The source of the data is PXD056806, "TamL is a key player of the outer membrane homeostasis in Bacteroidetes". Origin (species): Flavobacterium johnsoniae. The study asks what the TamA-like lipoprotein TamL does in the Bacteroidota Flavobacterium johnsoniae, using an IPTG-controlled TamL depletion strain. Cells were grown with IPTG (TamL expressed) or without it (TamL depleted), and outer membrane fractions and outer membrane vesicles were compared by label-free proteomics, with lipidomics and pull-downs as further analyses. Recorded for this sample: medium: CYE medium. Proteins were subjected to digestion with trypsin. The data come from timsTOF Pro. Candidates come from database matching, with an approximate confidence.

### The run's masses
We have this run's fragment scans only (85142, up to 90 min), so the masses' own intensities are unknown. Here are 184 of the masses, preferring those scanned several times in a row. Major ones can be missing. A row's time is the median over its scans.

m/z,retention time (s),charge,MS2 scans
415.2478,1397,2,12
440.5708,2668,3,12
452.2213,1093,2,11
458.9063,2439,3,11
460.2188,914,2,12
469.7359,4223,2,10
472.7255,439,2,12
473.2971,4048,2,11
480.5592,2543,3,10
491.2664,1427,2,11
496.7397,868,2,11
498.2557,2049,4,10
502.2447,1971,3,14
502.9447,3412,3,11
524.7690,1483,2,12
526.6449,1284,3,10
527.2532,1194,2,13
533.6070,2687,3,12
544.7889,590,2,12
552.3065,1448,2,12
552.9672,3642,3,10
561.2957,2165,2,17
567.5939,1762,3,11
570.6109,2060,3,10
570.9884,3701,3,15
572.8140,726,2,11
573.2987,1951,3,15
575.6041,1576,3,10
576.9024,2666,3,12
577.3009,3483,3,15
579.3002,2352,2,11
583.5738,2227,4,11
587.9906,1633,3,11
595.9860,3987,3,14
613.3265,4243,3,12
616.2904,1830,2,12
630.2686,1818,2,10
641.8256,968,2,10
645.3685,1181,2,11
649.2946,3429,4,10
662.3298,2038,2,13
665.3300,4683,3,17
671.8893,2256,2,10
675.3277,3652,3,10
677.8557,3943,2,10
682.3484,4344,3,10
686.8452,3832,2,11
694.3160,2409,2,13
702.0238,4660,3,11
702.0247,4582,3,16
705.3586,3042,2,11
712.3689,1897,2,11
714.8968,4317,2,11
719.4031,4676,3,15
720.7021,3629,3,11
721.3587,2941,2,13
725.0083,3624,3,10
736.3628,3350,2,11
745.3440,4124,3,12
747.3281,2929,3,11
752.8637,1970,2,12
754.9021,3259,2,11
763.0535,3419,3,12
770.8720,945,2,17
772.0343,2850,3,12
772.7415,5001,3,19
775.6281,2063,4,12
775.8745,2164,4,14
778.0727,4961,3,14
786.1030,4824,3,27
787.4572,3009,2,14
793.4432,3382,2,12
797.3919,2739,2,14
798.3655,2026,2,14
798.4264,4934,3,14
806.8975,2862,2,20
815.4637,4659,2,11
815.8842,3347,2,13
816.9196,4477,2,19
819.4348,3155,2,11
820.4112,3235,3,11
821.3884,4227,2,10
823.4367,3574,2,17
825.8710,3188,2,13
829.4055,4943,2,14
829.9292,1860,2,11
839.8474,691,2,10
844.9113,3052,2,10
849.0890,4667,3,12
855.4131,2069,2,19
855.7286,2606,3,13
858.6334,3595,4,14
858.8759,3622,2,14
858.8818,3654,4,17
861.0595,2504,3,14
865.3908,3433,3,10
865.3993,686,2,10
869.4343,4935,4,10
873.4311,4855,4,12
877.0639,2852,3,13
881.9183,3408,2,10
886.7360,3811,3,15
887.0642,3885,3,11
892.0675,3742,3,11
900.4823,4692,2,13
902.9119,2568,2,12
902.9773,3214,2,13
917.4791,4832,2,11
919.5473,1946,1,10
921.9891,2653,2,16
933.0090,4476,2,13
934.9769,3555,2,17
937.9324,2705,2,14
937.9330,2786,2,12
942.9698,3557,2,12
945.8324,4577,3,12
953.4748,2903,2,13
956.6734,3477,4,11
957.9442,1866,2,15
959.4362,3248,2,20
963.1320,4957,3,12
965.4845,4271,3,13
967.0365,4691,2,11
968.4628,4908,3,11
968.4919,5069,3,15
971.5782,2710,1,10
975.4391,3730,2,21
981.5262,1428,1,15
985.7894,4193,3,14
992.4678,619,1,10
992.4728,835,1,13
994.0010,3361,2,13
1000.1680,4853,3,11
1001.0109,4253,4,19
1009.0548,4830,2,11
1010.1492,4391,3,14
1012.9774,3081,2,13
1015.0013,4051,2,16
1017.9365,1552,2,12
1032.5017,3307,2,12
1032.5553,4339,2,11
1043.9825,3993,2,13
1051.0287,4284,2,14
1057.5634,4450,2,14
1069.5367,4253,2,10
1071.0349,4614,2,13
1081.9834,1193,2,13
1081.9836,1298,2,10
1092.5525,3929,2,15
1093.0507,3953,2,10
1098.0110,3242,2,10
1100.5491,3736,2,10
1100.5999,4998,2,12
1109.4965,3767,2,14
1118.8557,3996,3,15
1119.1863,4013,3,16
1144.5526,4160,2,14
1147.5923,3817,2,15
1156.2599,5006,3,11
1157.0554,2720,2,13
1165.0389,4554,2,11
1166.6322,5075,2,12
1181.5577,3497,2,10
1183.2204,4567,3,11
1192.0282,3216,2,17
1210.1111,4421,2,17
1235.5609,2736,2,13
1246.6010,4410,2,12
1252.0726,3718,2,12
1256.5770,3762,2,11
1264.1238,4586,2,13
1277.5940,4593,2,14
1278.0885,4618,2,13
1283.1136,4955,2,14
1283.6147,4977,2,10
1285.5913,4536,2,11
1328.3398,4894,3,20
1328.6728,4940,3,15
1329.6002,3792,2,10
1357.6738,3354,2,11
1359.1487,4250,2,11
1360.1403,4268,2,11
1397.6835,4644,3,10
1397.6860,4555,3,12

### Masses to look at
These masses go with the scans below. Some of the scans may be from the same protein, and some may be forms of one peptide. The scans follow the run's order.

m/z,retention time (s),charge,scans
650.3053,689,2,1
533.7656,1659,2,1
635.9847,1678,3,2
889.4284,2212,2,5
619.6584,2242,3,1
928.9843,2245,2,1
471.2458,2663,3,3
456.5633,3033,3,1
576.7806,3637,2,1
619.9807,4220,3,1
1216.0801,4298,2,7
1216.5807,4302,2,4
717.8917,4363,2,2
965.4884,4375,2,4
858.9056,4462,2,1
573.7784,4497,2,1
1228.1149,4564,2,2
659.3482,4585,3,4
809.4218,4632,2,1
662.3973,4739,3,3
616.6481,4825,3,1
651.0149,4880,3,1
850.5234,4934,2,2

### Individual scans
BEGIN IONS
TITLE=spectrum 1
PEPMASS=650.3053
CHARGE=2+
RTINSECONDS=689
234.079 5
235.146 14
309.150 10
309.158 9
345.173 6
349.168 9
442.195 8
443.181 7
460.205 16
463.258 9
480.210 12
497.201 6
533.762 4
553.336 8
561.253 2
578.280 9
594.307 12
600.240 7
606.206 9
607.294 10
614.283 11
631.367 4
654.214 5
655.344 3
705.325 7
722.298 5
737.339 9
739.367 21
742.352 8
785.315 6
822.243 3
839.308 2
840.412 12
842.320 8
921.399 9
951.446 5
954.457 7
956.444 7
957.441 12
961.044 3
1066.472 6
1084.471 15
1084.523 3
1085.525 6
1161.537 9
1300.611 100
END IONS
Labelled peaks:
y3: 349.168
y6: 739.367
y7: 840.412
y9: 1084.471
b3: 345.173
b4: 460.205
b5: 561.253
b8: 951.446
b9: 1066.472
b4-H2O: 442.195
b4-NH3: 443.181
Putative peptide: SKEN(deam)TYNLDSK
ID confidence: 95%
From: Metallophosphoesterase (Fjoh_4929, A5FA43)

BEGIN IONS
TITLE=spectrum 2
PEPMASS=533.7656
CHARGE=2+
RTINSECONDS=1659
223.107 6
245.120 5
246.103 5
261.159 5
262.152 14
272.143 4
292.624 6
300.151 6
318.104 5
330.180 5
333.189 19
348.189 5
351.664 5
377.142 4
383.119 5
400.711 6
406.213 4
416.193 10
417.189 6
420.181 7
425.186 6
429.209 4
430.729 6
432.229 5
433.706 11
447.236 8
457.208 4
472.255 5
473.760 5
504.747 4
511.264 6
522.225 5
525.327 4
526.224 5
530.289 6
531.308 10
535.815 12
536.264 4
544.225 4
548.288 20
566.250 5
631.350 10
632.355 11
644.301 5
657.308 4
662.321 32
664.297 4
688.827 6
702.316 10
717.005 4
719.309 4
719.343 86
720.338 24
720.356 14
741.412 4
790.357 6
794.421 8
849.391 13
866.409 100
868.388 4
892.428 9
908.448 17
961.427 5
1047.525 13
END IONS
Labelled peaks:
y2: 262.152
y3: 333.189
y4: 447.236
y5: 548.288
y6: 662.321
y7: 719.343
y8: 866.409
y8^2: 433.706
b3: 348.189
b9: 892.428
y2-NH3: 245.120
y6-H2O: 644.301
y7-NH3: 702.316
y7-NH3^2: 351.664
y8-NH3: 849.391
b3-H2O: 330.180
LF internal: 261.159
Putative peptide: SLFGNTNASR
ID confidence: 99%
From: Phosphoenolpyruvate carboxylase (SAMN05444388_11547, A0A1M5UYW8)

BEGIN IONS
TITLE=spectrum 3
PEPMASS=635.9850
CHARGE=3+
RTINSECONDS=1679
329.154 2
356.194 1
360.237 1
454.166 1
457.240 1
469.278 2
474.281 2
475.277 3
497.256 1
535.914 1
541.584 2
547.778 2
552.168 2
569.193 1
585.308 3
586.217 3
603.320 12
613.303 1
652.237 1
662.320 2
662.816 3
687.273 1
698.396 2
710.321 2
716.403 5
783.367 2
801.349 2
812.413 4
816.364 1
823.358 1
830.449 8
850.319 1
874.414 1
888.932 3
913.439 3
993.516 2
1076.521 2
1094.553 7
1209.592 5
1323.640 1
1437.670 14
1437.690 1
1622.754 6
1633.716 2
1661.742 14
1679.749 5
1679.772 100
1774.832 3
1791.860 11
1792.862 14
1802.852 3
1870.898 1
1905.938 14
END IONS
Labelled peaks:
y3: 360.237
y4: 474.281
y5: 603.320
y6: 716.403
y7: 830.449
y8: 993.516
y8^2: 497.256
y9: 1094.553
y9^2: 547.778
y10: 1209.592
y11: 1323.640
y11^2: 662.320
y12: 1437.670
y13^2: 783.367
y14: 1622.754
y15: 1679.772
y16: 1792.862
b5: 469.278
b9: 913.439
b10: 1076.521
y5-H2O: 585.308
y6-H2O: 698.396
y12-H2O^2: 710.321
y15-H2O: 1661.742
y16-H2O: 1774.832
precursor: 1905.938
IGGQ internal: 356.194
Putative peptide: LIGGQNNDTYNIENGRK
ID confidence: 99%
From: Metallophosphoesterase (Fjoh_4929, A5FA43)

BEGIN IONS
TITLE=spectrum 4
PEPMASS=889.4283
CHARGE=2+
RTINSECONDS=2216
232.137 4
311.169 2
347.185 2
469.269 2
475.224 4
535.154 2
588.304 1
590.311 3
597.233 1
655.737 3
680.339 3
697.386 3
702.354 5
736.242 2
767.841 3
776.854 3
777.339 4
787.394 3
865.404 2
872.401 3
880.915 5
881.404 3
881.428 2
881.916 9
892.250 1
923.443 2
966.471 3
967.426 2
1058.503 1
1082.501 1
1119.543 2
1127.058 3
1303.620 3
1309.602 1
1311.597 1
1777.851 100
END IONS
Compared with scan 3, the neutral mass is about 128.09 Da lighter. Shared peaks include scan 3's b5. Moved by the same mass: scan 3's y5 to 475.224 (y4 here), y6 to 588.304 (y5 here), y7 to 702.354 (y6 here), y9 to 966.471 (y8 here), y12 to 1309.602 (y11 here).
Labelled peaks:
y2: 232.137
y4: 475.224
y5: 588.304
y6: 702.354
y7: 865.404
y8: 966.471
y11: 1309.602
b5: 469.269
b12: 1303.620
y14-NH3^2: 767.841
b7-NH3: 680.339
b10-H2O: 1058.503
precursor-NH3^2: 880.915
Putative peptide: LIGGQNNDTYNIENGR
ID confidence: 90%
From: Metallophosphoesterase (Fjoh_4929, A5FA43)

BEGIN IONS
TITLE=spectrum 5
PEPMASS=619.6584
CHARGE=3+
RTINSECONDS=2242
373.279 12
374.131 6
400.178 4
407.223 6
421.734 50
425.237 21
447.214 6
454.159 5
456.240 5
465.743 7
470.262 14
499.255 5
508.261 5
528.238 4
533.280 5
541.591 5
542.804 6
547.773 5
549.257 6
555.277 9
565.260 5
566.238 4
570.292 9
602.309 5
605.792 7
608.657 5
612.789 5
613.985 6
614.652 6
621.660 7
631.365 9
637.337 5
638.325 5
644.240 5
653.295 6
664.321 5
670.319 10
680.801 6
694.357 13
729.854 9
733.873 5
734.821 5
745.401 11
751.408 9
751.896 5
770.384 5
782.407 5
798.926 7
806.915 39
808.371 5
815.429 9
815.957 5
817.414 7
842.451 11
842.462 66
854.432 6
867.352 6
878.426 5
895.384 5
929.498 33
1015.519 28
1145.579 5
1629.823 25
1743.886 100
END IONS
Labelled peaks:
y3: 373.279
y5: 631.365
y6: 745.401
y7: 842.462
y7^2: 421.734
y8: 929.498
y10: 1145.579
y11^2: 637.337
y12^2: 694.357
y14: 1629.823
y14^2: 815.429
y15: 1743.886
b4: 470.262
b9: 1015.519
b9^2: 508.261
y8-H2O^2: 456.240
y14-NH3^2: 806.915
b9-H2O^2: 499.255
b10-H2O^2: 547.773
precursor-NH3^3: 613.985
Putative peptide: INELNKESSPNEELIK
ID confidence: 99%
From: Phosphoenolpyruvate carboxylase (SAMN05444388_11547, A0A1M5UYW8)

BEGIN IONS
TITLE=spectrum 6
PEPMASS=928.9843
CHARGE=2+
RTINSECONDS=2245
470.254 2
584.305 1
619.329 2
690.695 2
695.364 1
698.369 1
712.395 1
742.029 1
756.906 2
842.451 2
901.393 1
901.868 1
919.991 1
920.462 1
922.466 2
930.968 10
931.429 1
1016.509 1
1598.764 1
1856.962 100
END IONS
Labelled peaks:
y7: 842.451
y9: 1016.509
b4: 470.254
b5: 584.305
b6: 712.395
b6-NH3: 695.364
precursor-NH3^2: 920.462
Putative peptide: INELNKESSPNEELIK
ID confidence: 90%
From: Phosphoenolpyruvate carboxylase (SAMN05444388_11547, A0A1M5UYW8)

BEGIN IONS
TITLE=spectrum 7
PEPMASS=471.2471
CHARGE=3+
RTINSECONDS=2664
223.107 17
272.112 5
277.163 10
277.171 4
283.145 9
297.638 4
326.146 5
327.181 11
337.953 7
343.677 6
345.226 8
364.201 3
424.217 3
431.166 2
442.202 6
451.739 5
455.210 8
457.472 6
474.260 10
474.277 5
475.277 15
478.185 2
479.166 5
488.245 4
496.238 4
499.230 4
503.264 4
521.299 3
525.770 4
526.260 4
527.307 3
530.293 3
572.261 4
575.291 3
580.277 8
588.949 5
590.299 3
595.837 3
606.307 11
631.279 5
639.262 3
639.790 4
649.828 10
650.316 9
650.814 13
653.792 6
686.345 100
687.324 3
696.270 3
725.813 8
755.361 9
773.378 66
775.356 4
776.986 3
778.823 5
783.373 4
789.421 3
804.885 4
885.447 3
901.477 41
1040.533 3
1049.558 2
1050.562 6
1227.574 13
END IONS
Labelled peaks:
y3: 345.226
y4: 474.260
y6: 686.345
y6^2: 343.677
y7: 773.378
y8: 901.477
y10^2: 606.307
y11^2: 649.828
y5-NH3: 572.261
y7-H2O: 755.361
PDEI internal: 455.210
Putative peptide: ISYFKSPDEIGR
ID confidence: 99%
From: Metallophosphoesterase (Fjoh_4929, A5FA43)

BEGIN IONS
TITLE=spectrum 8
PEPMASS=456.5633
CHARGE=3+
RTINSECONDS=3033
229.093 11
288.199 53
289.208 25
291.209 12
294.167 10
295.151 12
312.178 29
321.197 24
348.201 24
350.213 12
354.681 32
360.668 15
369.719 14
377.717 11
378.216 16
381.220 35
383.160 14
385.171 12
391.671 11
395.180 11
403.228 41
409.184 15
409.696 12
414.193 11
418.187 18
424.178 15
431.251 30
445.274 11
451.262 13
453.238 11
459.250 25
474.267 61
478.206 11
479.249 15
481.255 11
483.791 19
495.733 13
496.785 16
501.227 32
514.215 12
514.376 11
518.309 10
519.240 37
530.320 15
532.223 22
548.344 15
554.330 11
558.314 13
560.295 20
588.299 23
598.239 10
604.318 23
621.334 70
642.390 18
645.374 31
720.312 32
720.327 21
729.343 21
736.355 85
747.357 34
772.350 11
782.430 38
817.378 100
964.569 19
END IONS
Labelled peaks:
y2: 288.199
y3: 403.228
y4: 474.267
y5: 621.334
y6: 736.355
b5: 519.240
b7: 747.357
b4-H2O: 414.193
b5-H2O: 501.227
b7-H2O: 729.343
b10-NH3^2: 532.223
Putative peptide: SKSESLDFADLR
ID confidence: 99%
From: Phosphoenolpyruvate carboxylase (SAMN05444388_11547, A0A1M5UYW8)

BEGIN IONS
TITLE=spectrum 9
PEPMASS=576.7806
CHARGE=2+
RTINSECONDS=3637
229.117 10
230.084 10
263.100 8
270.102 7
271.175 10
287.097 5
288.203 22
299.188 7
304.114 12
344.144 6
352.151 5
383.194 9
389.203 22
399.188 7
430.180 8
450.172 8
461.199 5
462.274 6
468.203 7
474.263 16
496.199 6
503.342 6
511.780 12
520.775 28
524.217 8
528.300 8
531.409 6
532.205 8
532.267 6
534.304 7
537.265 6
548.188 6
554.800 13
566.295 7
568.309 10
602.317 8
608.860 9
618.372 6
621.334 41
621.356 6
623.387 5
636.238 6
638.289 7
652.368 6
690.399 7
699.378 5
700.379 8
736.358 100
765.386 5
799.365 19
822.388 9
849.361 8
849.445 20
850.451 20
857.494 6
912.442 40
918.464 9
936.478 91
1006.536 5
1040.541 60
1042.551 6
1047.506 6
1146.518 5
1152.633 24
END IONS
Relative to scan 8, the neutral mass is about 215.12 Da lighter. Recurring here: that scan's y2, y4, y5 and y6. Shifted by that mass: that scan's b5 to 304.114 (b3 here).
Labelled peaks:
y2: 288.203
y4: 474.263
y5: 621.334
y6: 736.358
y7: 849.445
y8: 936.478
b3: 304.114
y2-NH3: 271.175
y8-H2O: 918.464
y9-H2O: 1047.506
b4-H2O: 399.188
y7 isotope: 850.451
Putative peptide: SESLDFADLR
ID confidence: 99%
From: Phosphoenolpyruvate carboxylase (SAMN05444388_11547, A0A1M5UYW8)
Further peaks fit a co-eluting peptide: IKLFDFNEK/2 at m/z 577.32, with y4 537.265, y6 799.365, y7 912.442, y8 1040.541

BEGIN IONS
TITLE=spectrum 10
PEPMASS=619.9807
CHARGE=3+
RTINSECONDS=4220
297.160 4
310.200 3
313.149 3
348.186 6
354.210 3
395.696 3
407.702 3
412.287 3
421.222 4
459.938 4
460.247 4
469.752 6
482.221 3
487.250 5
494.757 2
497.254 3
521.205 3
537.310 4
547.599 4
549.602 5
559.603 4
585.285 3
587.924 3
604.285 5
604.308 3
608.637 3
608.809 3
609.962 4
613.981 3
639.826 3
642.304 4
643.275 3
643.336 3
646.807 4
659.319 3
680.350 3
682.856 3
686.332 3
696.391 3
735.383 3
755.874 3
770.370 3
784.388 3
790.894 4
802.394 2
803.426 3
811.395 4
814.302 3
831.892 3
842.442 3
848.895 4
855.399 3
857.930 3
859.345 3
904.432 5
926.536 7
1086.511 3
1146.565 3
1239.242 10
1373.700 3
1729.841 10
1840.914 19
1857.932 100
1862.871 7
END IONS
Labelled peaks:
y3: 348.186
y7: 904.432
y9: 1146.565
y14: 1729.841
b4: 487.250
b7^2: 421.222
b10^2: 608.809
b12^2: 755.874
y5-NH3^2: 313.149
b13-NH3^2: 790.894
precursor-H2O^3: 613.981
precursor: 1857.932
Putative peptide: KQETPKEIFDFFSNK
ID confidence: 90%
From: Phosphoenolpyruvate carboxylase (SAMN05444388_11547, A0A1M5UYW8)

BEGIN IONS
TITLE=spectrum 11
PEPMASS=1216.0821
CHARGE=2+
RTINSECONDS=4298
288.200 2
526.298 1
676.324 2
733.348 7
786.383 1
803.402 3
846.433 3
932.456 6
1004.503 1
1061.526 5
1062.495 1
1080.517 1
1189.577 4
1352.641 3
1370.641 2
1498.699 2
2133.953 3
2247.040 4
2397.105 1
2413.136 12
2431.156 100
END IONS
Labelled peaks:
y2: 288.200
y6: 676.324
y7: 733.348
y8: 846.433
y10: 1004.503
y11: 1061.526
y12: 1189.577
y13: 1352.641
y19: 2133.953
y20: 2247.040
b5: 526.298
b7: 803.402
b8: 932.456
b11: 1370.641
b13: 1498.699
b7-NH3: 786.383
b9-NH3: 1062.495
precursor: 2431.156
Putative peptide: AILNNNYEFYQGASLGGDTDLR
ID confidence: 99%
From: Metallophosphoesterase (Fjoh_4929, A5FA43)

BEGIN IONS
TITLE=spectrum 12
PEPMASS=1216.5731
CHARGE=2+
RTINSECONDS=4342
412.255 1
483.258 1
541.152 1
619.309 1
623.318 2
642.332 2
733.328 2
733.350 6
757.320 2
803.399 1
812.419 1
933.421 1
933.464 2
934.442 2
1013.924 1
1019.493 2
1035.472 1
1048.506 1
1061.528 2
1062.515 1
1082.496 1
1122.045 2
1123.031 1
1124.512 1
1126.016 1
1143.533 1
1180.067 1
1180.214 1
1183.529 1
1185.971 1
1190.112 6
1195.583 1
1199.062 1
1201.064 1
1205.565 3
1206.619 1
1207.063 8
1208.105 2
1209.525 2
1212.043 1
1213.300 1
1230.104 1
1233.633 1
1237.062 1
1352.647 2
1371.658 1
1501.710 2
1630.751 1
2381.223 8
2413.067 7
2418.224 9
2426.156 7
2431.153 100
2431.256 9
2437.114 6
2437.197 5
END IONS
Labelled peaks:
y5: 619.309
y7: 733.350
y9: 933.464
y11: 1061.528
y13: 1352.647
y20^2: 1124.512
b4: 412.255
b8: 933.421
b6-H2O: 623.318
Putative peptide: AILNN(deam)NYEFYQGASLGGDTDLR
ID confidence: 35%
Not ruled out: AILNNN(deam)YEFYQGASLGGDTDLR (35%); another sequence or form (30%)
Same sequence; the site is what is uncertain.
From: Metallophosphoesterase (Fjoh_4929, A5FA43), if the peptide is right

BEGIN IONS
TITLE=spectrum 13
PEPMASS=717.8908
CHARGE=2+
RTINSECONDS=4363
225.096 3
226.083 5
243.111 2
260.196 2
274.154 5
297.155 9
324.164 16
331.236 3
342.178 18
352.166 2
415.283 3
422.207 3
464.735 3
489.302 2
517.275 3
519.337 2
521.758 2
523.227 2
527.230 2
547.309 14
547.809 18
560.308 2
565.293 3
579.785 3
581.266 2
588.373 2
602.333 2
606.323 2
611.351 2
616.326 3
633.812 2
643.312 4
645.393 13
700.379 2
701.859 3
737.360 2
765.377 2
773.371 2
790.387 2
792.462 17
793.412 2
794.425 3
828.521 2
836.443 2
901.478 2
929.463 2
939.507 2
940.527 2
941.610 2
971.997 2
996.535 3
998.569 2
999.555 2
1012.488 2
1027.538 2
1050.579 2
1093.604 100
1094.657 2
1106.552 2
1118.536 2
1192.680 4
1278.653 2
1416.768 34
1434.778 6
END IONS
Labelled peaks:
y2: 260.196
y3: 331.236
y5: 489.302
y6: 588.373
y7: 645.393
y8: 792.462
y10: 996.535
y11: 1093.604
y11^2: 547.309
y12: 1192.680
b2: 243.111
b3: 342.178
b6: 643.312
b7: 790.387
b2-H2O: 225.096
b2-NH3: 226.083
b3-H2O: 324.164
b4-NH3: 422.207
b7-NH3: 773.371
b9-NH3: 929.463
precursor: 1434.778
GFF internal: 352.166
y11^2 isotope: 547.809
Putative peptide: QNVPGFFGVGTALK
ID confidence: 99%
From: Phosphoenolpyruvate carboxylase (SAMN05444388_11547, A0A1M5UYW8)

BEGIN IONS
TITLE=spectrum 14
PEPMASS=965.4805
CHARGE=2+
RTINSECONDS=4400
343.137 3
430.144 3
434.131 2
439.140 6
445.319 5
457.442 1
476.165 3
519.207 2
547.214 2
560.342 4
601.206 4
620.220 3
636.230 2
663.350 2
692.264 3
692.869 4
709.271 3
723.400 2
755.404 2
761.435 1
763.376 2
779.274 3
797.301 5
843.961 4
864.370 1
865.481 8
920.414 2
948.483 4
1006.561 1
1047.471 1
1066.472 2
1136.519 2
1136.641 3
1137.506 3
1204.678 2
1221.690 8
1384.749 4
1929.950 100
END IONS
Labelled peaks: no assignments
Putative peptide: no confident match

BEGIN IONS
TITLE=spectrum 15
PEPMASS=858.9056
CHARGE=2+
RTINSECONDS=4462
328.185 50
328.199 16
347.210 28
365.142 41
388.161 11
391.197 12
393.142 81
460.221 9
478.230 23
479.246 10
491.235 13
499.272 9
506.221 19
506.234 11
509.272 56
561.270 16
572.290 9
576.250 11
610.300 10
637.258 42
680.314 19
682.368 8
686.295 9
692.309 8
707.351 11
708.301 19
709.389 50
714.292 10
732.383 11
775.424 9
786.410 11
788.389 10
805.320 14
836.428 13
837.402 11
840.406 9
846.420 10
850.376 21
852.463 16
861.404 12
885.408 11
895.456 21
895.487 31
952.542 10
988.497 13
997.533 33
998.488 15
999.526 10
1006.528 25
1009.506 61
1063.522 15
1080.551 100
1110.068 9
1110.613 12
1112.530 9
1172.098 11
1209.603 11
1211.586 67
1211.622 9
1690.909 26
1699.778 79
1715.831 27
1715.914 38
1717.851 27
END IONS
Labelled peaks:
y4: 509.272
y6: 709.389
y7: 895.456
y8: 1009.506
y9: 1080.551
y10: 1211.586
b4: 393.142
b5: 506.221
b6: 637.258
b7: 708.301
y3-H2O: 328.199
y9-NH3: 1063.522
b8-NH3: 805.320
a4: 365.142
a5: 478.230
precursor-NH3^2: 850.376
NWS internal: 388.161
GGYL internal: 391.197
Putative peptide: DGGYLMANWSIYQAK
ID confidence: 99%
From: Phosphoenolpyruvate carboxylase (SAMN05444388_11547, A0A1M5UYW8)

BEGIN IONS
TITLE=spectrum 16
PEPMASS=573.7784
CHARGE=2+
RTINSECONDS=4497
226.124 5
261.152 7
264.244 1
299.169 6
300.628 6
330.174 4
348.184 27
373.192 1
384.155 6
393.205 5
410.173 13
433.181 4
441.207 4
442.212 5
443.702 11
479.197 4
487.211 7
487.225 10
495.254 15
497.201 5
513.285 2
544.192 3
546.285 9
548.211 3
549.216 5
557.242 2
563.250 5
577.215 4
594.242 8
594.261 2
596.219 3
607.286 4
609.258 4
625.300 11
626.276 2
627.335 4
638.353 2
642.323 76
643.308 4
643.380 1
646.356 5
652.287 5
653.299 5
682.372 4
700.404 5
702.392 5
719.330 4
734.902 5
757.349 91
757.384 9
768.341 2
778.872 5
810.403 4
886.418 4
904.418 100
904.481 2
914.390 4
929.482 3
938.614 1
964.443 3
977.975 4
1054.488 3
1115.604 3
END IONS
Labelled peaks:
y2: 261.152
y3: 348.184
y4: 495.254
y5: 642.323
y6: 757.349
y7: 904.418
b5: 652.287
y3-H2O: 330.174
y5-NH3: 625.300
y7-H2O: 886.418
y7-H2O^2: 443.702
b4-H2O: 487.225
DFFS internal: 497.201
Putative peptide: EIFDFFSNK
ID confidence: 99%
From: Phosphoenolpyruvate carboxylase (SAMN05444388_11547, A0A1M5UYW8)

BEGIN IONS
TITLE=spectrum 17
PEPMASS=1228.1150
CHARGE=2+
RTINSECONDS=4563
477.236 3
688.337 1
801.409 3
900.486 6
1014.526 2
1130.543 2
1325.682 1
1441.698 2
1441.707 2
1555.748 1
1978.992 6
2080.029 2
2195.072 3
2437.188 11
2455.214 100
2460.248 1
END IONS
Labelled peaks:
y10: 1130.543
y13: 1441.698
y14: 1555.748
y18: 1978.992
y19: 2080.029
y20: 2195.072
b4: 477.236
b6: 688.337
b7: 801.409
b8: 900.486
b9: 1014.526
b12: 1325.682
precursor: 2455.214
Putative peptide: FIDTPNIVNPDVFSSQNYGSLK
ID confidence: 90%
From: Metallophosphoesterase (Fjoh_4929, A5FA43)

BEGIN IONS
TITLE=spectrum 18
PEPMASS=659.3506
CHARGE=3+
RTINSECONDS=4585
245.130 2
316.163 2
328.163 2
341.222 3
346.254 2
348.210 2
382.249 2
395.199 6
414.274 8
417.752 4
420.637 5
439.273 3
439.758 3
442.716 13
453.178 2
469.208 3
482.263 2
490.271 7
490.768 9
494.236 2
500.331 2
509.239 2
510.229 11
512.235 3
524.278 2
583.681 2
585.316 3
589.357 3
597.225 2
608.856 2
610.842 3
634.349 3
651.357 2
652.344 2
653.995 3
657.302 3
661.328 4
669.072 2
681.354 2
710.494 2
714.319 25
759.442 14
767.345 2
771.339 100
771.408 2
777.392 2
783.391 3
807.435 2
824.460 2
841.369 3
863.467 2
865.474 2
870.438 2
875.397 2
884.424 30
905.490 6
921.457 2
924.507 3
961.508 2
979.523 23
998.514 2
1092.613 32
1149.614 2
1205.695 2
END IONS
Labelled peaks:
y3: 395.199
y4: 510.229
y5: 657.302
y6: 714.319
y7: 771.339
y8: 884.424
y8^2: 442.716
b4: 414.274
b7: 759.442
b9: 979.523
b9^2: 490.271
b10: 1092.613
b11: 1205.695
b8-NH3: 905.490
b9-H2O: 961.508
b13-H2O^2: 651.357
PF internal: 245.130
APF internal: 316.163
FTYG internal: 469.208
PFTY internal: 509.239
Putative peptide: KTIAPFTYGILGGFDYGR
ID confidence: 99%
From: Metallophosphoesterase (Fjoh_4929, A5FA43)

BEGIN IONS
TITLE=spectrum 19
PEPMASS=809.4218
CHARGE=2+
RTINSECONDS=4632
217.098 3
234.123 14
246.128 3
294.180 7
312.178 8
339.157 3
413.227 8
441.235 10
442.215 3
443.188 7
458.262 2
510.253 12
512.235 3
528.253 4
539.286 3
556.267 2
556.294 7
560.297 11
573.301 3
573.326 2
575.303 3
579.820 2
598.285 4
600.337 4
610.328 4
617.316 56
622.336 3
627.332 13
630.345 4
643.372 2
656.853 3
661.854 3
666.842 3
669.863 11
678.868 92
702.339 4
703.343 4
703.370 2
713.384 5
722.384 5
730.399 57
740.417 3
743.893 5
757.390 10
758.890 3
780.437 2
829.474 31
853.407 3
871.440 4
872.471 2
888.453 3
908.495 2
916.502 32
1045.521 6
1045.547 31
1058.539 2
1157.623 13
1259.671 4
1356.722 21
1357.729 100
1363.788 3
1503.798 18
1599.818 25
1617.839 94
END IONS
Labelled peaks:
y2: 312.178
y3: 413.227
y4: 560.297
y5: 617.316
y6: 730.399
y7: 829.474
y8: 916.502
y9: 1045.547
y10^2: 579.820
y11: 1259.671
y11^2: 630.345
y12: 1356.722
y12^2: 678.868
y13: 1503.798
b5: 573.301
b6: 702.339
b8: 888.453
b10: 1058.539
y6-NH3: 713.384
y12-H2O^2: 669.863
y13-NH3^2: 743.893
b4-H2O: 442.215
b4-NH3: 443.188
b5-NH3: 556.267
a2: 234.123
precursor: 1617.839
PTLE internal: 441.235
PTLESV internal: 627.332
Putative peptide: NFPTLESVLGFTHR
ID confidence: 99%
From: Metallophosphoesterase (Fjoh_4929, A5FA43)

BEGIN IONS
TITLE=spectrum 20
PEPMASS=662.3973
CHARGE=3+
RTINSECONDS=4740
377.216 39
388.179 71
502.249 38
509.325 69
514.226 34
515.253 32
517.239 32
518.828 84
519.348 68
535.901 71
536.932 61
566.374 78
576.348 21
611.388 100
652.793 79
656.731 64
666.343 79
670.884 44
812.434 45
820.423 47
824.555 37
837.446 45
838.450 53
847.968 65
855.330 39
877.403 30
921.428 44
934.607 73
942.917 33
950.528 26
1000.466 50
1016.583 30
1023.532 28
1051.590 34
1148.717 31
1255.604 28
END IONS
Labelled peaks:
y7: 837.446
y8: 950.528
y9: 1051.590
b5: 611.388
b8: 934.607
y7-NH3: 820.423
b9-H2O^2: 509.325
precursor-NH3^3: 656.731
Putative peptide: ERIVLPLLTIQQYALSK
ID confidence: 90%
From: Phosphoenolpyruvate carboxylase (SAMN05444388_11547, A0A1M5UYW8)

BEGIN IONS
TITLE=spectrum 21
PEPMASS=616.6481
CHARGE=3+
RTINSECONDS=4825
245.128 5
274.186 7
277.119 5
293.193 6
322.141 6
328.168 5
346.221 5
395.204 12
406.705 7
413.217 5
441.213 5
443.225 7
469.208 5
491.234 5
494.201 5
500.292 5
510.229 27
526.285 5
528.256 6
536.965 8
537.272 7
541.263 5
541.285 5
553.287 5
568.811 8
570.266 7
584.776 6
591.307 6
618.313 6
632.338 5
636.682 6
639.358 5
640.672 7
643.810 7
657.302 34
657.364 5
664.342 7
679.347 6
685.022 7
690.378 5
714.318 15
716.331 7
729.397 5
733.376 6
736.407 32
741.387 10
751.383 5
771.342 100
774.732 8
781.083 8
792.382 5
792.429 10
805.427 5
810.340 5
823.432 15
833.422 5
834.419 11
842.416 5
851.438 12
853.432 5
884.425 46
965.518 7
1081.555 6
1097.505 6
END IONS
Against scan 18, this peptide measures about 128.11 Da lighter. Shared peaks include scan 18's y3, y4, y5, y6, y7 and y8.
Labelled peaks:
y3: 395.204
y4: 510.229
y5: 657.302
y6: 714.318
y7: 771.342
y8: 884.425
b8: 851.438
b8-H2O: 833.422
a8: 823.432
PF internal: 245.128
TYG internal: 322.141
FTYG internal: 469.208
PFTYGI internal: 679.347
Putative peptide: TIAPFTYGILGGFDYGR
ID confidence: 90%
From: Metallophosphoesterase (Fjoh_4929, A5FA43)

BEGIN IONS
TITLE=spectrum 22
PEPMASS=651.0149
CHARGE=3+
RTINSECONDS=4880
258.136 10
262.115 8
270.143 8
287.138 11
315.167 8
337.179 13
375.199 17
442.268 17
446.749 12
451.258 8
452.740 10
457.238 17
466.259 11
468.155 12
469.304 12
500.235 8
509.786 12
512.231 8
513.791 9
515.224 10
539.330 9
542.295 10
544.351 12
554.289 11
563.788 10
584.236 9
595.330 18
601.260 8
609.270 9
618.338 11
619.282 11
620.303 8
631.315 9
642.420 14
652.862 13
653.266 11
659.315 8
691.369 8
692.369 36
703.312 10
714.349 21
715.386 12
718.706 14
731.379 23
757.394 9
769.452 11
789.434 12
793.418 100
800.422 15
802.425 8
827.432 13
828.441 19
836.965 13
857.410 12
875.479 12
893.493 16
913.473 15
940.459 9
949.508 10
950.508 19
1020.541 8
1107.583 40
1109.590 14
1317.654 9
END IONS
Labelled peaks:
y6: 692.369
y7: 793.418
y8^2: 446.749
y9: 949.508
y10: 1020.541
y11: 1107.583
y11^2: 554.289
b2: 262.115
b3: 375.199
b6: 731.379
y8-NH3: 875.479
y9-H2O^2: 466.259
y14-H2O^2: 715.386
y16-NH3^2: 836.965
y17-H2O^2: 893.493
b5-NH3: 601.260
b6-NH3: 714.349
b7-NH3: 827.432
b8-H2O: 913.473
VTN internal: 315.167
Putative peptide: FNIENLLSAGVTNQVFGK
ID confidence: 99%
From: Phosphoenolpyruvate carboxylase (SAMN05444388_11547, A0A1M5UYW8)

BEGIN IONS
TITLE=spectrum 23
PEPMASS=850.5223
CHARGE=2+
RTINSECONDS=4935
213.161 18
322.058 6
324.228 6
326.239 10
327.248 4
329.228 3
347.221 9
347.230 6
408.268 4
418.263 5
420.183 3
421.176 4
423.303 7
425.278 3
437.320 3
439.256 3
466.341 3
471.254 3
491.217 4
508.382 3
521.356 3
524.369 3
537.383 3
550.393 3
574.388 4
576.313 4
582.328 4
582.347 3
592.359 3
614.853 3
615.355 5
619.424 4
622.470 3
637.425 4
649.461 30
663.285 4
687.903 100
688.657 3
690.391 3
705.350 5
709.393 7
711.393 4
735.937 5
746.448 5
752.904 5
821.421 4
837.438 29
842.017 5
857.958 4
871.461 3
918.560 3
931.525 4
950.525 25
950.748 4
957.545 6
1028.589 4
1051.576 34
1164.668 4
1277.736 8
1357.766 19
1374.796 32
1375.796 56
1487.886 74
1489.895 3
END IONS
Compared with scan 20, this peptide measures about 285.14 Da lighter. The peaks in common include scan 20's y7, y8 and y9. Shifted by that mass: scan 20's b5 to 326.239 (b3 here), b8 to 649.461 (b6 here).
Labelled peaks:
y3: 347.230
y4: 418.263
y6: 709.393
y7: 837.438
y8: 950.525
y9: 1051.576
y10: 1164.668
y11: 1277.736
y12: 1374.796
y12^2: 687.903
y13: 1487.886
b2: 213.161
b3: 326.239
b4: 423.303
b6: 649.461
y12-NH3: 1357.766
y13-NH3^2: 735.937
precursor-NH3^2: 842.017
LPL internal: 324.228
PLLT internal: 425.278
TIQQ internal: 471.254
Putative peptide: IVLPLLTIQQYALSK
ID confidence: 99%
From: Phosphoenolpyruvate carboxylase (SAMN05444388_11547, A0A1M5UYW8)

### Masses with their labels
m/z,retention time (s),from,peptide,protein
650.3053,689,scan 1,SKEN(deam)TYNLDSK,Metallophosphoesterase (A5FA43)
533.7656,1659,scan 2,SLFGNTNASR,Phosphoenolpyruvate carboxylase (A0A1M5UYW8)
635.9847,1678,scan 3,LIGGQNNDTYNIENGRK,Metallophosphoesterase (A5FA43)
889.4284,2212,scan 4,LIGGQNNDTYNIENGR,Metallophosphoesterase (A5FA43)
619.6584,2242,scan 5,INELNKESSPNEELIK,Phosphoenolpyruvate carboxylase (A0A1M5UYW8)
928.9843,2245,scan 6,INELNKESSPNEELIK,Phosphoenolpyruvate carboxylase (A0A1M5UYW8)
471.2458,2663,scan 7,ISYFKSPDEIGR,Metallophosphoesterase (A5FA43)
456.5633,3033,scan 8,SKSESLDFADLR,Phosphoenolpyruvate carboxylase (A0A1M5UYW8)
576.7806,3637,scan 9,SESLDFADLR,Phosphoenolpyruvate carboxylase (A0A1M5UYW8)
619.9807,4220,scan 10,KQETPKEIFDFFSNK,Phosphoenolpyruvate carboxylase (A0A1M5UYW8)
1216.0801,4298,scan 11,AILNNNYEFYQGASLGGDTDLR,Metallophosphoesterase (A5FA43)
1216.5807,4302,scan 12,AILNN(deam)NYEFYQGASLGGDTDLR (only a guess),"Metallophosphoesterase (A5FA43), if the peptide is right"
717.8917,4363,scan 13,QNVPGFFGVGTALK,Phosphoenolpyruvate carboxylase (A0A1M5UYW8)
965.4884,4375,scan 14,unknown,-
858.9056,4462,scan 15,DGGYLMANWSIYQAK,Phosphoenolpyruvate carboxylase (A0A1M5UYW8)
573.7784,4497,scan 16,EIFDFFSNK,Phosphoenolpyruvate carboxylase (A0A1M5UYW8)
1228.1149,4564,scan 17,FIDTPNIVNPDVFSSQNYGSLK,Metallophosphoesterase (A5FA43)
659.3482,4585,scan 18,KTIAPFTYGILGGFDYGR,Metallophosphoesterase (A5FA43)
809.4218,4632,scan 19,NFPTLESVLGFTHR,Metallophosphoesterase (A5FA43)
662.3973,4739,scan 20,ERIVLPLLTIQQYALSK,Phosphoenolpyruvate carboxylase (A0A1M5UYW8)
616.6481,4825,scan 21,TIAPFTYGILGGFDYGR,Metallophosphoesterase (A5FA43)
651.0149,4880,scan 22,FNIENLLSAGVTNQVFGK,Phosphoenolpyruvate carboxylase (A0A1M5UYW8)
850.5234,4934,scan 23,IVLPLLTIQQYALSK,Phosphoenolpyruvate carboxylase (A0A1M5UYW8)

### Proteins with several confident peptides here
- Scans 1, 3, 4, 7, 11, 17, 18, 19 and 21: 9 peptides of Metallophosphoesterase (Fjoh_4929, A5FA43). These scans cover residues 841-857, 865-875, 1039-1060, 1096-1109, 1126-1147, 1175-1192 and 1223-1234 of its 1243 residues. Scan 12 may belong here too.
- Scans 2, 5, 6, 8, 9, 10, 13, 15, 16, 20, 22 and 23: 11 peptides of Phosphoenolpyruvate carboxylase (SAMN05444388_11547, A0A1M5UYW8). These scans cover residues 53-67, 522-536, 604-621, 680-691, 704-717, 808-840 and 849-858 of its 861 residues.